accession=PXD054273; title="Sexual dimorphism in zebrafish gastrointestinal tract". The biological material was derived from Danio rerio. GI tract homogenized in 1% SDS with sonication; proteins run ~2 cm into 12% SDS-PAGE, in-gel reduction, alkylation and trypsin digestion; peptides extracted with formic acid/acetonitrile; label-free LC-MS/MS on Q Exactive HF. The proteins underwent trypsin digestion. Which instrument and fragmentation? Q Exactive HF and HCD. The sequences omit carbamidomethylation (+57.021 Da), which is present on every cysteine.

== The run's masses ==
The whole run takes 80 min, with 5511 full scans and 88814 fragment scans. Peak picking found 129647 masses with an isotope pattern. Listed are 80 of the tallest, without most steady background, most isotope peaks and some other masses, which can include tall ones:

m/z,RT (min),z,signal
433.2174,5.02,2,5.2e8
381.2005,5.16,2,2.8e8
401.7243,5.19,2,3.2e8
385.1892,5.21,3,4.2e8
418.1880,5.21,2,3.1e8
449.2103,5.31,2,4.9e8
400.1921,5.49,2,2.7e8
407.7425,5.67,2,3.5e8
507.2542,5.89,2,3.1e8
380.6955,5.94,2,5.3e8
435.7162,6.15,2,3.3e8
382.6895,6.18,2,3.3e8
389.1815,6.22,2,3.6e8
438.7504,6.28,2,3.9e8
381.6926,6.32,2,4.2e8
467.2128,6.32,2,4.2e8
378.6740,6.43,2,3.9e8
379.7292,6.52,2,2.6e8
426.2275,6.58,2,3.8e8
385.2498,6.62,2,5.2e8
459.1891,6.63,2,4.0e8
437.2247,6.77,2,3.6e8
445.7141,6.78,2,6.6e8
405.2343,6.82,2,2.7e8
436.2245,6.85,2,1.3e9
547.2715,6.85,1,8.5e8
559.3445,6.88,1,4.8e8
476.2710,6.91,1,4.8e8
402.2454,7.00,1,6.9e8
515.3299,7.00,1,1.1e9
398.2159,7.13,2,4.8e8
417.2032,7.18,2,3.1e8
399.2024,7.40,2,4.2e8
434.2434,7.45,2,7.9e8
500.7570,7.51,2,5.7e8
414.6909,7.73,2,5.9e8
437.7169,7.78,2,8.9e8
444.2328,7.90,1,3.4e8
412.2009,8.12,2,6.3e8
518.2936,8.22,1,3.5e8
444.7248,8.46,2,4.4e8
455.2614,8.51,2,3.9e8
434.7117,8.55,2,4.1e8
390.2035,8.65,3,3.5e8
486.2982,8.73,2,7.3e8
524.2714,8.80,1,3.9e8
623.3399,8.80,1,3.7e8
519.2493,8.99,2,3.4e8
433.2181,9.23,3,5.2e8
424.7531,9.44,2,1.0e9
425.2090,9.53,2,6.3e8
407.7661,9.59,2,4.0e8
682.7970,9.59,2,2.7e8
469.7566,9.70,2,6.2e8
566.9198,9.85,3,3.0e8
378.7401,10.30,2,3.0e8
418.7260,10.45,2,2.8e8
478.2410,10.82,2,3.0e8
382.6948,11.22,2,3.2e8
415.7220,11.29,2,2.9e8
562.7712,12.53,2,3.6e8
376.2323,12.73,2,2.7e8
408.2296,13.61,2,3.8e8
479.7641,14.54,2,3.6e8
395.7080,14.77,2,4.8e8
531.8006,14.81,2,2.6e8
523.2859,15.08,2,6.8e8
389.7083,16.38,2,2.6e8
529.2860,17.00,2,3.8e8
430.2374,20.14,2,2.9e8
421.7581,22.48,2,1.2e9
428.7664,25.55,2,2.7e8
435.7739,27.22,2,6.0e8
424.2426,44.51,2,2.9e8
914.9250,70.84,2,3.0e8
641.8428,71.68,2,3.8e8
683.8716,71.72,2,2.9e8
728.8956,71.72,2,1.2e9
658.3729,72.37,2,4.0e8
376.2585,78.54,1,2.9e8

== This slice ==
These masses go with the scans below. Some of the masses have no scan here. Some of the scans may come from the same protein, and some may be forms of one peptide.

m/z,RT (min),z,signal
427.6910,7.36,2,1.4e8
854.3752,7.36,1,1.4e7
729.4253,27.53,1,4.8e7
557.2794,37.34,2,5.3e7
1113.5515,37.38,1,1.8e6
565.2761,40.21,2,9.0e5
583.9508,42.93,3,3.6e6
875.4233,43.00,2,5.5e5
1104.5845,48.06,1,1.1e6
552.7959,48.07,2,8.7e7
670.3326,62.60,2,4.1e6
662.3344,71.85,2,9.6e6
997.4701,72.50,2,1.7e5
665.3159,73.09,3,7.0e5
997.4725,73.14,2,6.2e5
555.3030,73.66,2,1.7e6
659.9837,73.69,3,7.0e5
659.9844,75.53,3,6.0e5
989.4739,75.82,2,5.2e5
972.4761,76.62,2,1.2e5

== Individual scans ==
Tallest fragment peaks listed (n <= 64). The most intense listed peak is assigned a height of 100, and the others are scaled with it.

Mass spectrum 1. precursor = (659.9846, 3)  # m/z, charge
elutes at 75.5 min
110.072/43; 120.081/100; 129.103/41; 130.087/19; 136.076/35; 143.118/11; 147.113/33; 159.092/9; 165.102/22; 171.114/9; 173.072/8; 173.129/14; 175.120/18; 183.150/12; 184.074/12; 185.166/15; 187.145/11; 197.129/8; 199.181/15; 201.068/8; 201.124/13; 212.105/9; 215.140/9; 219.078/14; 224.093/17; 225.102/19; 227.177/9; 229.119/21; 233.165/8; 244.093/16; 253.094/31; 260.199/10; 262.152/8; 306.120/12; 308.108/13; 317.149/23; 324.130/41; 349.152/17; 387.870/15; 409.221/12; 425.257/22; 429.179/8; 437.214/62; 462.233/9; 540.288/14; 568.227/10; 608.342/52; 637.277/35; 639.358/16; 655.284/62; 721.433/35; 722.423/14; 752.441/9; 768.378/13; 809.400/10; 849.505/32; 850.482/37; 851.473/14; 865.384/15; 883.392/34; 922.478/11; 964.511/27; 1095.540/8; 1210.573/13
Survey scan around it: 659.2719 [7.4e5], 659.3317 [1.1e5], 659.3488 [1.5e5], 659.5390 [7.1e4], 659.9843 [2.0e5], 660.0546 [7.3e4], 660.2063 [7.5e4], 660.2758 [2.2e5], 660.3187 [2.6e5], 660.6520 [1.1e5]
Peaks accounted for: 147.11 y1, 260.20 y2, 608.34 y5, 721.43 y6, 850.48 y7, 964.51 y8, 1095.54 y9, 1210.57 y10, 253.09 b2, 324.13 b3, 437.21 b4, 655.28 b5, 768.38 b6, 883.39 b7, 129.10 y1-H2O, 130.09 y1-NH3, 306.12 b3-H2O, 637.28 b5-H2O, 865.38 b7-H2O, 225.10 a2, 409.22 a4, 173.13 int(IS-CO), 201.12 int(IS), 229.12 int(ID), 244.09 int(NE), 349.15 int(SNF), 462.23 int(ISNF), 110.07 imm. H, 120.08 imm. F, 159.09 imm. W
Peptide call: HDALW(+31.99)IDMNEISNFIK [0.90]
From: Sucrase-isomaltase, intestinal (si, A0AC58HWA7)

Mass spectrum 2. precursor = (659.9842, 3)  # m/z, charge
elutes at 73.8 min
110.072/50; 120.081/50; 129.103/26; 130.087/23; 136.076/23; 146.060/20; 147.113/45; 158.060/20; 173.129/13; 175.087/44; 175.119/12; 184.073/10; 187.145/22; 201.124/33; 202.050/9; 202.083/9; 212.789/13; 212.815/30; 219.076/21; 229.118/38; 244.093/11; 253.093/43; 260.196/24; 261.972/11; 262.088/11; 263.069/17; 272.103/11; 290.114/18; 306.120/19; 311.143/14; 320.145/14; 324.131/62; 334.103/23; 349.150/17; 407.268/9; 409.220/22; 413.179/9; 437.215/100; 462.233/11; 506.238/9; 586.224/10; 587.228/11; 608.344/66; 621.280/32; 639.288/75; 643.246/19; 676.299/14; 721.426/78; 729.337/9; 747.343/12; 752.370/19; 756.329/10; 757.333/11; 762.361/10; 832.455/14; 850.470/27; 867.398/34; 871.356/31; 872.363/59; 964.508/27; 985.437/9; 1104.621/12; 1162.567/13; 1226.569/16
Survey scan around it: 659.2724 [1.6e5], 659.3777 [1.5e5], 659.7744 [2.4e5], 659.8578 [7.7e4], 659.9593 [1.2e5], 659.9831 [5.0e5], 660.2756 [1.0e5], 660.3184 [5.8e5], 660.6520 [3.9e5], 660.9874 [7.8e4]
Same precursor as scan 1, but 2 min earlier. A modification may sit on another residue here, which would move the fragments between the two sites. Recurring here: that scan's b3, b4, y1, y2, y5, y6, y7 and y8.
Peaks accounted for: 147.11 y1, 260.20 y2, 407.27 y3, 608.34 y5, 721.43 y6, 850.47 y7, 964.51 y8, 1226.57 y10, 253.09 b2, 324.13 b3, 437.22 b4, 639.29 b5, 320.15 b5++, 752.37 b6, 867.40 b7, 129.10 y1-H2O, 130.09 y1-NH3, 832.46 y7-H2O, 1162.57 y10-CH4SO, 762.36 y12-H2O++, 306.12 b3-H2O, 621.28 b5-H2O, 311.14 b5-H2O++, 409.22 a4, 173.13 int(IS-CO), 184.07 int(SN-H2O), 201.12 int(IS), 202.08 int(SN), 229.12 int(ID), 244.09 int(NE), 262.09 int(M(+15.99)N), 263.07 int(DM(+15.99)), 349.15 int(SNF), 462.23 int(ISNF), 110.07 imm. H, 120.08 imm. F
Peptide call: HDALW(+15.99)IDM(+15.99)NEISNFIK [0.90]
From: Sucrase-isomaltase, intestinal (si, A0AC58HWA7)

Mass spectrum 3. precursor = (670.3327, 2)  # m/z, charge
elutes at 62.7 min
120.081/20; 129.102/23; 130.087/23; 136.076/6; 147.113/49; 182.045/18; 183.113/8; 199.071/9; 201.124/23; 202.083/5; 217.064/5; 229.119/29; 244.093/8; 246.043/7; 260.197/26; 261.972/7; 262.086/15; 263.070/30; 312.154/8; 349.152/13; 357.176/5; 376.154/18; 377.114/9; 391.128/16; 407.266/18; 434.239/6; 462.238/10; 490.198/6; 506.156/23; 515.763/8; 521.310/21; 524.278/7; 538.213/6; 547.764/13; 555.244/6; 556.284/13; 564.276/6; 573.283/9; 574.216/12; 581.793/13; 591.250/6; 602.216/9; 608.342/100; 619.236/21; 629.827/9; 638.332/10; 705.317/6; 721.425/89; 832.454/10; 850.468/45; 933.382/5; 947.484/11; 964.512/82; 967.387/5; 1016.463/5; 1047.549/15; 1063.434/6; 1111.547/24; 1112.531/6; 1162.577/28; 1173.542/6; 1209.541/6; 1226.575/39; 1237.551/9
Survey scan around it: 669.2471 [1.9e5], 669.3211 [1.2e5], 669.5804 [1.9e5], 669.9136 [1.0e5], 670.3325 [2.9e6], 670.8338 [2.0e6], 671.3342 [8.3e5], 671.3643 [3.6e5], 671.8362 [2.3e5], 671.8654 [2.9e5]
Compared with scan 2, this peptide measures about 638.28 Da lighter. Recurring here: that scan's y1, y2, y3, y5, y6, y7, y8 and y10. Shifted by that mass: scan 2's b7 to 229.12 (b2 here).
Peaks accounted for: 147.11 y1, 260.20 y2, 407.27 y3, 521.31 y4, 608.34 y5, 721.43 y6, 850.47 y7, 964.51 y8, 1111.55 y9, 1226.58 y10, 229.12 b2, 376.15 b3, 490.20 b4, 619.24 b5, 129.10 y1-H2O, 130.09 y1-NH3, 832.45 y7-H2O, 947.48 y8-NH3, 1047.55 y9-CH4SO, 547.76 y9-NH3++, 1162.58 y10-CH4SO, 1209.54 y10-NH3, 312.15 b3-CH4SO, 555.24 b5-CH4SO, 602.22 b5-NH3, 1063.43 b9-NH3, 201.12 a2, 638.33 precursor-CH4SO++, 202.08 int(SN), 244.09 int(NE), 262.09 int(M(+15.99)N), 263.07 int(DM(+15.99)), 349.15 int(SNF), 357.18 int(NEI), 377.11 int(DM(+15.99)N), 391.13 int(M(+15.99)NE), 462.24 int(ISNF), 506.16 int(DM(+15.99)NE), 120.08 imm. F
Peptide call: IDM(+15.99)NEISNFIK [0.99]
From: Sucrase-isomaltase, intestinal (si, A0AC58HWA7)

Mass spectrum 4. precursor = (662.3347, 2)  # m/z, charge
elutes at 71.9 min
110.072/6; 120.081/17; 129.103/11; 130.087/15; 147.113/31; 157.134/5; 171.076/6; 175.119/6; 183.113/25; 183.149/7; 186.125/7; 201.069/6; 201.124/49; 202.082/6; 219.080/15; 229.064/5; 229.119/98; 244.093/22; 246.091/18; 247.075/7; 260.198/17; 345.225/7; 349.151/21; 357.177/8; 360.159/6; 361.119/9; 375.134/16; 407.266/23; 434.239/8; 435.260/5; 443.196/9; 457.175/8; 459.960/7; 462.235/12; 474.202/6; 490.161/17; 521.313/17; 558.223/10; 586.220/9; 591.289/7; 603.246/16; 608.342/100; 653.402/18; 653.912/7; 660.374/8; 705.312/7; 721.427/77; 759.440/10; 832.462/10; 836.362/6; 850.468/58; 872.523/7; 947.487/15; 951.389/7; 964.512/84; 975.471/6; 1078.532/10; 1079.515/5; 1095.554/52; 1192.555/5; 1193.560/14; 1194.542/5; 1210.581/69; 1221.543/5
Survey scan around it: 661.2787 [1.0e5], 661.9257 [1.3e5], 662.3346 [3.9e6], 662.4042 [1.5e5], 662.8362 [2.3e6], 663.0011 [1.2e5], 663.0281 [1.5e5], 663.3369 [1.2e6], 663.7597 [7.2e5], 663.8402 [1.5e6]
Against scan 3, this peptide measures about 16.00 Da lighter. Recurring here: that scan's y1, y2, y3, y4, y5, y6, y7 and y8. Shifted by that mass: scan 3's b3 to 360.16, b4 to 474.20, b5 to 603.25, y9 to 1095.55, y10 to 1210.58.
Peaks accounted for: 147.11 y1, 260.20 y2, 407.27 y3, 521.31 y4, 608.34 y5, 721.43 y6, 850.47 y7, 964.51 y8, 1095.55 y9, 1210.58 y10, 229.12 b2, 360.16 b3, 474.20 b4, 603.25 b5, 129.10 y1-H2O, 130.09 y1-NH3, 832.46 y7-H2O, 947.49 y8-NH3, 1078.53 y9-NH3, 1193.56 y10-NH3, 457.18 b4-NH3, 586.22 b5-NH3, 201.12 a2, 202.08 int(SN), 219.08 int(DM-CO), 244.09 int(NE), 246.09 int(MN), 247.08 int(DM), 349.15 int(SNF), 357.18 int(NEI), 361.12 int(DMN), 375.13 int(MNE), 462.24 int(ISNF), 490.16 int(DMNE), 120.08 imm. F
Peptide call: IDMNEISNFIK [0.99]
From: Sucrase-isomaltase, intestinal (si, A0AC58HWA7)

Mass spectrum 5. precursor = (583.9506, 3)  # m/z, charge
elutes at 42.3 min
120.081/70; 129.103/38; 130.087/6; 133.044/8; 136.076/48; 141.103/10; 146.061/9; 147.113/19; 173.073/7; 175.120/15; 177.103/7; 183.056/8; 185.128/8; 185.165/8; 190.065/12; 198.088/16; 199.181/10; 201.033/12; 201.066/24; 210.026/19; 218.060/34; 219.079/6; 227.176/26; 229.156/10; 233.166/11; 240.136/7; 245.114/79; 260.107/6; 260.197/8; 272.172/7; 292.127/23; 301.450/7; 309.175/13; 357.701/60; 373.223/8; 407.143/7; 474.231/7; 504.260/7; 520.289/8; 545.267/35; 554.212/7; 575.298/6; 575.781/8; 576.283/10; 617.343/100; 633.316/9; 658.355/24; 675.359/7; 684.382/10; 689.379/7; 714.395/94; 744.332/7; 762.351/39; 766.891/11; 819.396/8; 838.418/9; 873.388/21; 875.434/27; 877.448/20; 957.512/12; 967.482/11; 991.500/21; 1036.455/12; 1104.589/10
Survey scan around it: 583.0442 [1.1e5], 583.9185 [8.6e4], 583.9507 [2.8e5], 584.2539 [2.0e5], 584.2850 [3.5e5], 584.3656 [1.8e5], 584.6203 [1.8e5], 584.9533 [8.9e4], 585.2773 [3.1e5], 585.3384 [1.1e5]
Peaks accounted for: 175.12 y1, 272.17 y2, 373.22 y3, 520.29 y4, 617.34 y5, 309.18 y5++, 714.40 y6, 357.70 y6++, 991.50 y8, 1104.59 y9, 766.89 y13++, 218.06 b2, 873.39 b8, 1036.46 b9, 190.07 a2, 120.08 imm. F, 133.04 imm. C(cam), 136.08 imm. Y
Peptide call: GCADNKLNYPPFTPR [0.99]
From: Sucrase-isomaltase, intestinal (si, A0AC58HWA7)

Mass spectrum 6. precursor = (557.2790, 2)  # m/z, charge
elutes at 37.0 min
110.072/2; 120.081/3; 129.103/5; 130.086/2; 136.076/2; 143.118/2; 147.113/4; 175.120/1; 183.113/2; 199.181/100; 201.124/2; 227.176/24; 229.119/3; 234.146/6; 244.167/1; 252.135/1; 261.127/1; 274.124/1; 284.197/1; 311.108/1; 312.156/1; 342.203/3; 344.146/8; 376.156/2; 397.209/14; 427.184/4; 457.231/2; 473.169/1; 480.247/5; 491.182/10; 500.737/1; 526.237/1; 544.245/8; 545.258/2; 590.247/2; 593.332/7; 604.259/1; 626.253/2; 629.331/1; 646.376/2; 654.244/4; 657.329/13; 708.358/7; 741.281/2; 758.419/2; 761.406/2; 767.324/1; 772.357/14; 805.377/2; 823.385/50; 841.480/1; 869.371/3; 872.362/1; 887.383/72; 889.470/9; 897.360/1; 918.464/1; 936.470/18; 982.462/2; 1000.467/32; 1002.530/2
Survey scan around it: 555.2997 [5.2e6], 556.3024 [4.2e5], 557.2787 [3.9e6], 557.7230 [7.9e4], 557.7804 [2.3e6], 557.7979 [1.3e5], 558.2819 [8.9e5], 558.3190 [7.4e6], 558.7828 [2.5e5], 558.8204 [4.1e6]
Peaks accounted for: 147.11 y1, 234.15 y2, 397.21 y3, 544.25 y4, 657.33 y5, 772.36 y6, 887.38 y7, 1000.47 y8, 500.74 y8++, 227.18 b2, 342.20 b3, 457.23 b4, 129.10 y1-H2O, 130.09 y1-NH3, 480.25 y4-CH4SO, 526.24 y4-H2O, 593.33 y5-CH4SO, 708.36 y6-CH4SO, 823.39 y7-CH4SO, 869.37 y7-H2O, 936.47 y8-CH4SO, 982.46 y8-H2O, 199.18 a2, 201.12 int(LD-CO), 229.12 int(LD), 261.13 int(LM(+15.99)), 311.11 int(M(+15.99)Y), 344.15 int(LDD), 376.16 int(DLM(+15.99)), 491.18 int(DDLM(+15.99)), 136.08 imm. Y
Peptide call: ILDDLM(+15.99)YSK [0.99]
From: Sucrase-isomaltase, intestinal (si, A0AC58HWA7)

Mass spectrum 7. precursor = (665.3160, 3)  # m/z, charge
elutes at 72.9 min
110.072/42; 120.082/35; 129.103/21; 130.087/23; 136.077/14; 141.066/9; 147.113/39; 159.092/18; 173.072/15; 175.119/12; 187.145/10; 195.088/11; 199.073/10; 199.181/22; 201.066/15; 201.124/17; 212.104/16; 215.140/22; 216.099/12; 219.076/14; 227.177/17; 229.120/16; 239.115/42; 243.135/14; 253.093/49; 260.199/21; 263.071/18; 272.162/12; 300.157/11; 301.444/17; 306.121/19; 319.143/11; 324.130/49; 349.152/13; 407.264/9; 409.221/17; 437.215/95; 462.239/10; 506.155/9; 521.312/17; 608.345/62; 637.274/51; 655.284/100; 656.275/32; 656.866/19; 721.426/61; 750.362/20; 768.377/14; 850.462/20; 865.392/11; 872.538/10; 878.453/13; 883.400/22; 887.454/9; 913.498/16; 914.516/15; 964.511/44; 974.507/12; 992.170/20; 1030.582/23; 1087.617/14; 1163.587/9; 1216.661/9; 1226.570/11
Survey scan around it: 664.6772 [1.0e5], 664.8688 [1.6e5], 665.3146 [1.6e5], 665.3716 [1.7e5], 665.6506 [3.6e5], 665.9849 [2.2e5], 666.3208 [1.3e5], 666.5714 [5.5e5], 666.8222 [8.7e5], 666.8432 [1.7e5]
Compared with scan 1, this peptide measures about 15.99 Da heavier. The peaks in common include scan 1's b6, b7, y1, y2, y5, y6, y7 and y8. Moved by the same mass: scan 1's y10 to 1226.57.
Peaks accounted for: 147.11 y1, 260.20 y2, 407.26 y3, 521.31 y4, 608.35 y5, 721.43 y6, 850.46 y7, 964.51 y8, 1226.57 y10, 253.09 b2, 324.13 b3, 437.22 b4, 655.28 b5, 768.38 b6, 883.40 b7, 637.27 b10++, 129.10 y1-H2O, 130.09 y1-NH3, 306.12 b3-H2O, 319.14 b5-H2O++, 750.36 b6-H2O, 865.39 b7-H2O, 409.22 a4, 201.12 int(IS), 215.14 int(EI-CO), 229.12 int(ID), 243.14 int(EI), 263.07 int(DM(+15.99)), 300.16 int(DAL), 349.15 int(SNF), 462.24 int(ISNF), 506.16 int(DM(+15.99)NE), 110.07 imm. H, 120.08 imm. F, 159.09 imm. W
Peptide call: HDALW(+31.99)IDM(+15.99)NEISNFIK [0.90]
From: Sucrase-isomaltase, intestinal (si, A0AC58HWA7)

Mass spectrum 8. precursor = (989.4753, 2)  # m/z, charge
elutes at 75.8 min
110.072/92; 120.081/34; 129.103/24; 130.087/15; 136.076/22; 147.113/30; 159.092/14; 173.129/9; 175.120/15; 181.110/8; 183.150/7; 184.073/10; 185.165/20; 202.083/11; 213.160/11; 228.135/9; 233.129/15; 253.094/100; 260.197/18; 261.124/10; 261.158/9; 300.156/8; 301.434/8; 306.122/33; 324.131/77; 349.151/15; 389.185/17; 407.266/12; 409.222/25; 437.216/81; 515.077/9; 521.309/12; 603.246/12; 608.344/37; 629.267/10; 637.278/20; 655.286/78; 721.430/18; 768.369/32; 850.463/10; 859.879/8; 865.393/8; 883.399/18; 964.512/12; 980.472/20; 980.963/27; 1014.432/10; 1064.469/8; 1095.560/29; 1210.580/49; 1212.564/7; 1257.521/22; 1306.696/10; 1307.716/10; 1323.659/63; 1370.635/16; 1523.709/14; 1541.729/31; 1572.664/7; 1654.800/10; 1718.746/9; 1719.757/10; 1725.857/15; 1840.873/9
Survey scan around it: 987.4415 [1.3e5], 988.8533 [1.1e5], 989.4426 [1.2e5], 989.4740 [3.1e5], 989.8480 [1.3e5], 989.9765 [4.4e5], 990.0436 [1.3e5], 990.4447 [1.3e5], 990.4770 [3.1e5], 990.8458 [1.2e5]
Same neutral mass as scan 1, in a different charge state and at about the same time. Shared peaks include scan 1's y1, y2, y5, y6, y7, y8, y9 and y10.
Peaks accounted for: 147.11 y1, 260.20 y2, 407.27 y3, 521.31 y4, 608.34 y5, 721.43 y6, 850.46 y7, 964.51 y8, 1095.56 y9, 1210.58 y10, 1323.66 y11, 1541.73 y12, 1725.86 y14, 1840.87 y15, 253.09 b2, 324.13 b3, 437.22 b4, 655.29 b5, 768.37 b6, 883.40 b7, 1014.43 b8, 1257.52 b10, 629.27 b10++, 1718.75 b14, 859.88 b14++, 129.10 y1-H2O, 130.09 y1-NH3, 1523.71 y12-H2O, 306.12 b3-H2O, 637.28 b5-H2O, 865.39 b7-H2O, 409.22 a4, 980.47 precursor-H2O++, 980.96 precursor-NH3++, 184.07 int(SN-H2O), 202.08 int(SN), 261.16 int(FI), 300.16 int(DAL), 349.15 int(SNF), 110.07 imm. H, 120.08 imm. F, 159.09 imm. W, 1719.76 b14 iso1
Peptide call: HDALW(+31.99)IDMNEISNFIK [0.90]
From: Sucrase-isomaltase, intestinal (si, A0AC58HWA7)

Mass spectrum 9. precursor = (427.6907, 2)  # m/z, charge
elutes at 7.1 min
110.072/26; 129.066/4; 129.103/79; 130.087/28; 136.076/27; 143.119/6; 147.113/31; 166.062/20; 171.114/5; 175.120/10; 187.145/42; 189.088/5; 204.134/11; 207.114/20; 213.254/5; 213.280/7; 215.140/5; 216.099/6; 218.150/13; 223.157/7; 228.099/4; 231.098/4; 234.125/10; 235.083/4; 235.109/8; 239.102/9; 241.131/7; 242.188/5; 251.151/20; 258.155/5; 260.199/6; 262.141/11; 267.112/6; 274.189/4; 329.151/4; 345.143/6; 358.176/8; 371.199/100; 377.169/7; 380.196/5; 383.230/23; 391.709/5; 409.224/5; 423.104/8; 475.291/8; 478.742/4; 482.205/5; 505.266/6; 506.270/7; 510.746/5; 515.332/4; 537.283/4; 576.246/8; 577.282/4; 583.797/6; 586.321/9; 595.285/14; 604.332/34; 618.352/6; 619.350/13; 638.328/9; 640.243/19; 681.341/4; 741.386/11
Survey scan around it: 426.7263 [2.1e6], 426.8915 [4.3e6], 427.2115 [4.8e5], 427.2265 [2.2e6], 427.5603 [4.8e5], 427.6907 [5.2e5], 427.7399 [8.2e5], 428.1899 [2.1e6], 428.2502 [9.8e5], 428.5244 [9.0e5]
Peaks accounted for: 147.11 y1, 218.15 y2, 640.24 y5, 377.17 y6++, 215.14 b2, 129.10 y1-H2O, 130.09 y1-NH3, 576.25 y5-CH4SO, 187.15 a2
Peptide call: TLCM(+15.99)DAK [0.98]
From: Sucrase-isomaltase, intestinal (si, A0AC58HWA7)

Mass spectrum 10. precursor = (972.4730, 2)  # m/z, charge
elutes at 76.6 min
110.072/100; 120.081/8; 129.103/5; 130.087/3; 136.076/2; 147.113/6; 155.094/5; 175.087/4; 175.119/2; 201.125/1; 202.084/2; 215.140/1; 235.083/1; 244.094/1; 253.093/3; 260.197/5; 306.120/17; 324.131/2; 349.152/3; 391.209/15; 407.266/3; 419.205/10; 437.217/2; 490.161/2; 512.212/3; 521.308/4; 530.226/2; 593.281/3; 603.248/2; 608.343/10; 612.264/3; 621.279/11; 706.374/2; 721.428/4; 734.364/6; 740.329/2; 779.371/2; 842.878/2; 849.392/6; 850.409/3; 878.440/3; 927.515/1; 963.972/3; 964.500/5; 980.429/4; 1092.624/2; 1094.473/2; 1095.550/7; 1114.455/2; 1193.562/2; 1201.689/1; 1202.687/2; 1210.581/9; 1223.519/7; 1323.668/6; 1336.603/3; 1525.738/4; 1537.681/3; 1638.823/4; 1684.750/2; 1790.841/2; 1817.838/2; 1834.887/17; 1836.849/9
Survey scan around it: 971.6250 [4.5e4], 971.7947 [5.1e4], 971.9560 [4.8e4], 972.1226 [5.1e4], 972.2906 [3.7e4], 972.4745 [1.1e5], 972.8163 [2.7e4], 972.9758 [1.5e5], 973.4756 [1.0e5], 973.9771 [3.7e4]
Against scan 2, the neutral mass is about 34.00 Da lighter. The peaks in common include that scan's y1, y2, y3, y5 and y6.
Peaks accounted for: 147.11 y1, 260.20 y2, 407.27 y3, 521.31 y4, 608.34 y5, 721.43 y6, 1095.55 y9, 1210.58 y10, 1323.67 y11, 1525.74 y12, 1638.82 y13, 235.08 b2, 306.12 b3, 419.21 b4, 621.28 b5, 734.36 b6, 849.39 b7, 980.43 b8, 1094.47 b9, 1223.52 b10, 612.26 b10++, 1336.60 b11, 1537.68 b13, 1684.75 b14, 842.88 b14++, 129.10 y1-H2O, 130.09 y1-NH3, 1193.56 y10-NH3, 391.21 a4, 593.28 a5, 706.37 a6, 201.13 int(IS), 202.08 int(SN), 244.09 int(NE), 349.15 int(SNF), 490.16 int(DMNE), 110.07 imm. H, 120.08 imm. F
Peptide call: HD(-18.01)ALW(+15.99)IDMNEISNFIK [0.90]
From: Sucrase-isomaltase, intestinal (si, A0AC58HWA7)

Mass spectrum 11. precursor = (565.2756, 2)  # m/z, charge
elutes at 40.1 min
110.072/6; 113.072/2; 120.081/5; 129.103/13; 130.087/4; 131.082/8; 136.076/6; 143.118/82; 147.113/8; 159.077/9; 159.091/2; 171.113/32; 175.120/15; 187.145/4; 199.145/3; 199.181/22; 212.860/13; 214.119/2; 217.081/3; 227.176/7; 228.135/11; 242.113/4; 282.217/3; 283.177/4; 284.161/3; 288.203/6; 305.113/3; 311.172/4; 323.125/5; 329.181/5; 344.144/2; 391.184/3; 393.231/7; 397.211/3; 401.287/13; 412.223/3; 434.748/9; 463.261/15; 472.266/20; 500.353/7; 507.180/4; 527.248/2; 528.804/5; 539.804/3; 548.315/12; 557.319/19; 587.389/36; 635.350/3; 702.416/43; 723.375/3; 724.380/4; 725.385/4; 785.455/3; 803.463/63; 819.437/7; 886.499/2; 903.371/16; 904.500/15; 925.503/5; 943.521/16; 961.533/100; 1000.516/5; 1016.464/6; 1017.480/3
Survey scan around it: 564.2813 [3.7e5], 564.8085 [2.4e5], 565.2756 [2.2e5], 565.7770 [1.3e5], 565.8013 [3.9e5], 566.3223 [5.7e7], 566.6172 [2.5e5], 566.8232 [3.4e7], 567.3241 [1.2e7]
Peaks accounted for: 147.11 y1, 397.21 y3, 903.37 y7, 1016.46 y8, 227.18 b2, 129.10 y1-H2O, 130.09 y1-NH3, 199.18 a2, 136.08 imm. Y
Peptide call: ILDDLM(+31.99)YSK [0.40]
From: Sucrase-isomaltase, intestinal (si, A0AC58HWA7), if the peptide is right

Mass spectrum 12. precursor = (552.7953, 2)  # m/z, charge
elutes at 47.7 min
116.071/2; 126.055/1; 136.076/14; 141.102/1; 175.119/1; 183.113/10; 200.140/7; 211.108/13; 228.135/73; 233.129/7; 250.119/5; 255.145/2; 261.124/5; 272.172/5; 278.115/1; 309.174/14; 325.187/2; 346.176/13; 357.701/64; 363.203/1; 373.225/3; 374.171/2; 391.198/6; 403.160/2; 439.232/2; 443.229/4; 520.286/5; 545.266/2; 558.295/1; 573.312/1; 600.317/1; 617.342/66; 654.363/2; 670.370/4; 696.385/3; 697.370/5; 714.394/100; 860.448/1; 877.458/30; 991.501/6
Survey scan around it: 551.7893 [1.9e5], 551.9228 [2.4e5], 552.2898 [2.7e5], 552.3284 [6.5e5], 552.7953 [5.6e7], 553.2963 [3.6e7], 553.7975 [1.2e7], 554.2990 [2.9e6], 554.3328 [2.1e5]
Compared with scan 5, this peptide measures about 645.25 Da lighter. Shared peaks include that scan's y1, y2, y4, y5, y5++, y6, y6++ and y8. Shifted by that mass: scan 5's b8 to 228.14 (b2 here), b9 to 391.20 (b3 here).
Peaks accounted for: 175.12 y1, 272.17 y2, 520.29 y4, 617.34 y5, 309.17 y5++, 714.39 y6, 357.70 y6++, 877.46 y7, 439.23 y7++, 991.50 y8, 228.14 b2, 391.20 b3, 255.15 y2-NH3, 600.32 y5-NH3, 696.39 y6-H2O, 697.37 y6-NH3, 211.11 b2-NH3, 374.17 b3-NH3, 200.14 a2, 363.20 a3, 233.13 int(YP-CO), 250.12 int(NY-CO), 261.12 int(YP), 278.12 int(NY), 346.18 int(PFT), 443.23 int(PPFT), 136.08 imm. Y
Peptide call: LNYPPFTPR [0.99]
From: Sucrase-isomaltase, intestinal (si, A0AC58HWA7)

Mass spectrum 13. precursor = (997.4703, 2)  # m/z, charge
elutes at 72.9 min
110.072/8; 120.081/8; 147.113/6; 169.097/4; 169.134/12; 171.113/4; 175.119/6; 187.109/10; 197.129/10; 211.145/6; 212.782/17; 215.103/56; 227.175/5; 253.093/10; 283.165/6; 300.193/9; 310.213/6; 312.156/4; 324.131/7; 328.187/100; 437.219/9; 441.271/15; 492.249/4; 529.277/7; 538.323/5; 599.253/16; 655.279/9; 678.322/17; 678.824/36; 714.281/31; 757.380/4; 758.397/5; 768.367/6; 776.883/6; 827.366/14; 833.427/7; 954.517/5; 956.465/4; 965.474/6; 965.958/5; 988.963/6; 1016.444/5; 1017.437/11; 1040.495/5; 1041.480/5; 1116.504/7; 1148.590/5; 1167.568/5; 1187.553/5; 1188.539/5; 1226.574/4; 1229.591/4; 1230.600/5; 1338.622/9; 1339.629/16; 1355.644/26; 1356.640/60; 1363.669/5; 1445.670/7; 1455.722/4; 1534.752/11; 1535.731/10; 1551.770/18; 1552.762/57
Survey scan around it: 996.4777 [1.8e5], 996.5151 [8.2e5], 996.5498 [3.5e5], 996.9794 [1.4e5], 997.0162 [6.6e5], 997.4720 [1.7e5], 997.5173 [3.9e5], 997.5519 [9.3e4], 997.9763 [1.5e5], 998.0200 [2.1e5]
Peaks accounted for: 147.11 y1, 1226.57 y10, 253.09 b2, 324.13 b3, 437.22 b4, 655.28 b5, 768.37 b6, 965.47 precursor-CH4SO++, 988.96 precursor-NH3++, 110.07 imm. H, 120.08 imm. F
Peptide call: HDALW(+31.99)IDM(+15.99)NEISNFIK [0.40]
From: Sucrase-isomaltase, intestinal (si, A0AC58HWA7), if the peptide is right

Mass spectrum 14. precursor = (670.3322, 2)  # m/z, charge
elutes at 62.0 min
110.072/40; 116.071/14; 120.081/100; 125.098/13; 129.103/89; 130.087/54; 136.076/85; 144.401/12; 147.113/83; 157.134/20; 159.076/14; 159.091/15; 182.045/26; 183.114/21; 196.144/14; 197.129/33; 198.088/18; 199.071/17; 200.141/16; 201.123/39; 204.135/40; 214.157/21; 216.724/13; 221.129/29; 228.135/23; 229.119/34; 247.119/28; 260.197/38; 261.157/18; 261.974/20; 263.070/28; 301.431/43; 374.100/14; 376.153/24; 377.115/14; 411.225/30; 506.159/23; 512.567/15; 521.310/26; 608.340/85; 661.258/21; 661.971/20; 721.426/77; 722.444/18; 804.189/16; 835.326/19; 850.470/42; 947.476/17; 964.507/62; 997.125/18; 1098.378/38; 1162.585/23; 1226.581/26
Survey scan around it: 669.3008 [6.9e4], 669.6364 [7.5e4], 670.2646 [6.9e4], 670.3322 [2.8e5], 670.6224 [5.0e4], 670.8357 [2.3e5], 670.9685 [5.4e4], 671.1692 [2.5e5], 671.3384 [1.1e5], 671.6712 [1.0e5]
The same precursor as scan 3. The peaks in common include that scan's y1, y2, y4, y5, y6, y7, y8 and y10.
Peaks accounted for: 147.11 y1, 260.20 y2, 521.31 y4, 608.34 y5, 721.43 y6, 850.47 y7, 964.51 y8, 1226.58 y10, 229.12 b2, 376.15 b3, 129.10 y1-H2O, 130.09 y1-NH3, 947.48 y8-NH3, 201.12 a2, 263.07 int(DM(+15.99)), 377.12 int(DM(+15.99)N), 506.16 int(DM(+15.99)NE), 120.08 imm. F
Peptide call: IDM(+15.99)NEISNFIK [0.99]
From: Sucrase-isomaltase, intestinal (si, A0AC58HWA7)

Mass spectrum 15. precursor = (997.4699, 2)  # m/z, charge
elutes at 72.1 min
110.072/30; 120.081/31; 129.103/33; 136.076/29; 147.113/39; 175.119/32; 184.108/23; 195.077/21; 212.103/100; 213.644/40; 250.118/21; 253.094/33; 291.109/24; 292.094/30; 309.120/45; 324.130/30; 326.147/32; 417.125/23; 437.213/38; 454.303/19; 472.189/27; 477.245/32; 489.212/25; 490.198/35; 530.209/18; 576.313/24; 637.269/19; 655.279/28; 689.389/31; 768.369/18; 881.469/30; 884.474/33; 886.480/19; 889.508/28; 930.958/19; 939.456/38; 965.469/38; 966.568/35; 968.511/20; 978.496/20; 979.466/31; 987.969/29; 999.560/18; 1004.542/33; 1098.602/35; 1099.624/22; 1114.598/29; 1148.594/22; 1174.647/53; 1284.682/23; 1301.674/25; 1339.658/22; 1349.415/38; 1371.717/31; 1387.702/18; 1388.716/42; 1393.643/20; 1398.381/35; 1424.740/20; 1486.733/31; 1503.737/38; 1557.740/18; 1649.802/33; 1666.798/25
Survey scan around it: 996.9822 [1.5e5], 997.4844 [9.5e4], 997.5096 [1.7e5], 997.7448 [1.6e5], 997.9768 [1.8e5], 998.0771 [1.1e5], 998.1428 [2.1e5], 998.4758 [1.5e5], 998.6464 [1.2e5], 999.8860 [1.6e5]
Peaks accounted for: 147.11 y1, 1339.66 y11, 1557.74 y12, 253.09 b2, 324.13 b3, 437.21 b4, 655.28 b5, 768.37 b6, 637.27 b10++, 129.10 y1-H2O, 965.47 precursor-CH4SO++, 110.07 imm. H, 120.08 imm. F
Peptide call: HDALW(+31.99)IDM(+15.99)NEISNFIK [0.40]
From: Sucrase-isomaltase, intestinal (si, A0AC58HWA7), if the peptide is right

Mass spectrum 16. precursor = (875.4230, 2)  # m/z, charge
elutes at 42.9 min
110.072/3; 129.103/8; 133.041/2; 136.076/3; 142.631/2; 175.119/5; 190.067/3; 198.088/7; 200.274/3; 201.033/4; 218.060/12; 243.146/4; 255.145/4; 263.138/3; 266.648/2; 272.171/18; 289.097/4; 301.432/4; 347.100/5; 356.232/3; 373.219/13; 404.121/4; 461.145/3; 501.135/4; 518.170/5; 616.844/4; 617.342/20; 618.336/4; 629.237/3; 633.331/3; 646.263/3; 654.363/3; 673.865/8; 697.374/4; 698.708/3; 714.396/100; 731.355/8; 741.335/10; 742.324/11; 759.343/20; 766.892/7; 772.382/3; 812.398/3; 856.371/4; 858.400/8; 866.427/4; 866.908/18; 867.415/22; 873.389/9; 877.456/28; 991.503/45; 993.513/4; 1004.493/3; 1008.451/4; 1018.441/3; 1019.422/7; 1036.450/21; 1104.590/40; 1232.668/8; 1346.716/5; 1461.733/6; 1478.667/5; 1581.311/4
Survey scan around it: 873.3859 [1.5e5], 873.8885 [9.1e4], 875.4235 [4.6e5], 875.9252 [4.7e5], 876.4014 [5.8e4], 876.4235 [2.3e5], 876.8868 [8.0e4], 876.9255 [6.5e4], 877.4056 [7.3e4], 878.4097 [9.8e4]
The same neutral mass as scan 5, at another charge. Shared peaks include scan 5's y1, y2, y3, y5, y6, y8, y9 and y13++.
Peaks accounted for: 175.12 y1, 272.17 y2, 373.22 y3, 617.34 y5, 714.40 y6, 877.46 y7, 991.50 y8, 1104.59 y9, 1232.67 y10, 616.84 y10++, 1346.72 y11, 673.87 y11++, 1461.73 y12, 766.89 y13++, 218.06 b2, 289.10 b3, 404.12 b4, 518.17 b5, 646.26 b6, 759.34 b7, 873.39 b8, 1036.45 b9, 1478.67 b13, 255.15 y2-NH3, 697.37 y6-NH3, 501.14 b5-NH3, 629.24 b6-NH3, 741.34 b7-H2O, 742.32 b7-NH3, 856.37 b8-NH3, 1018.44 b9-H2O, 1019.42 b9-NH3, 190.07 a2, 731.36 a7, 1008.45 a9, 866.43 precursor-H2O++, 866.91 precursor-NH3++, 243.15 int(NK), 347.10 int(CAD), 356.23 int(NKL), 461.15 int(CADN), 136.08 imm. Y, 867.42 precursor-NH3++ iso1
Peptide call: GCADNKLNYPPFTPR [0.99]
From: Sucrase-isomaltase, intestinal (si, A0AC58HWA7)

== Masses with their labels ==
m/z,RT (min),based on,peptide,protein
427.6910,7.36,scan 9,TLCM(+15.99)DAK,"Sucrase-isomaltase, intestinal (A0AC58HWA7)"
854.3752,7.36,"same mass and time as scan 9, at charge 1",TLCM(+15.99)DAK,"Sucrase-isomaltase, intestinal (A0AC58HWA7)"
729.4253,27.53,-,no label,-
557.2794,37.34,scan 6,ILDDLM(+15.99)YSK,"Sucrase-isomaltase, intestinal (A0AC58HWA7)"
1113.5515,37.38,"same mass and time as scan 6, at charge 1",ILDDLM(+15.99)YSK,"Sucrase-isomaltase, intestinal (A0AC58HWA7)"
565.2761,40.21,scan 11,ILDDLM(+31.99)YSK (only a guess),"Sucrase-isomaltase, intestinal (A0AC58HWA7), if the peptide is right"
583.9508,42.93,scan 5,GCADNKLNYPPFTPR,"Sucrase-isomaltase, intestinal (A0AC58HWA7)"
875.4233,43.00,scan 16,GCADNKLNYPPFTPR,"Sucrase-isomaltase, intestinal (A0AC58HWA7)"
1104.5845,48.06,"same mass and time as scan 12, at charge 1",LNYPPFTPR,"Sucrase-isomaltase, intestinal (A0AC58HWA7)"
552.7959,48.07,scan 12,LNYPPFTPR,"Sucrase-isomaltase, intestinal (A0AC58HWA7)"
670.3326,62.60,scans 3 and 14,IDM(+15.99)NEISNFIK,"Sucrase-isomaltase, intestinal (A0AC58HWA7)"
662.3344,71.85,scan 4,IDMNEISNFIK,"Sucrase-isomaltase, intestinal (A0AC58HWA7)"
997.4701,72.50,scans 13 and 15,HDALW(+31.99)IDM(+15.99)NEISNFIK (only a guess),"Sucrase-isomaltase, intestinal (A0AC58HWA7), if the peptide is right"
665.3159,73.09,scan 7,HDALW(+31.99)IDM(+15.99)NEISNFIK,"Sucrase-isomaltase, intestinal (A0AC58HWA7)"
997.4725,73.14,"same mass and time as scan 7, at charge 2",HDALW(+31.99)IDM(+15.99)NEISNFIK,"Sucrase-isomaltase, intestinal (A0AC58HWA7)"
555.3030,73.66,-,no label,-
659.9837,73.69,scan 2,HDALW(+15.99)IDM(+15.99)NEISNFIK,"Sucrase-isomaltase, intestinal (A0AC58HWA7)"
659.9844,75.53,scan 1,HDALW(+31.99)IDMNEISNFIK,"Sucrase-isomaltase, intestinal (A0AC58HWA7)"
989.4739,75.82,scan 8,HDALW(+31.99)IDMNEISNFIK,"Sucrase-isomaltase, intestinal (A0AC58HWA7)"
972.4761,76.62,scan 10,HD(-18.01)ALW(+15.99)IDMNEISNFIK,"Sucrase-isomaltase, intestinal (A0AC58HWA7)"

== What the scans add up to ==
- Scans 1, 2, 3, 4, 5, 6, 7, 8, 9, 10, 12, 14 and 16: 6 peptides of Sucrase-isomaltase, intestinal (si, A0AC58HWA7). These scans cover residues 486-501 and 506-536 of its 1809 residues. Scans 11, 13 and 15 may belong here too.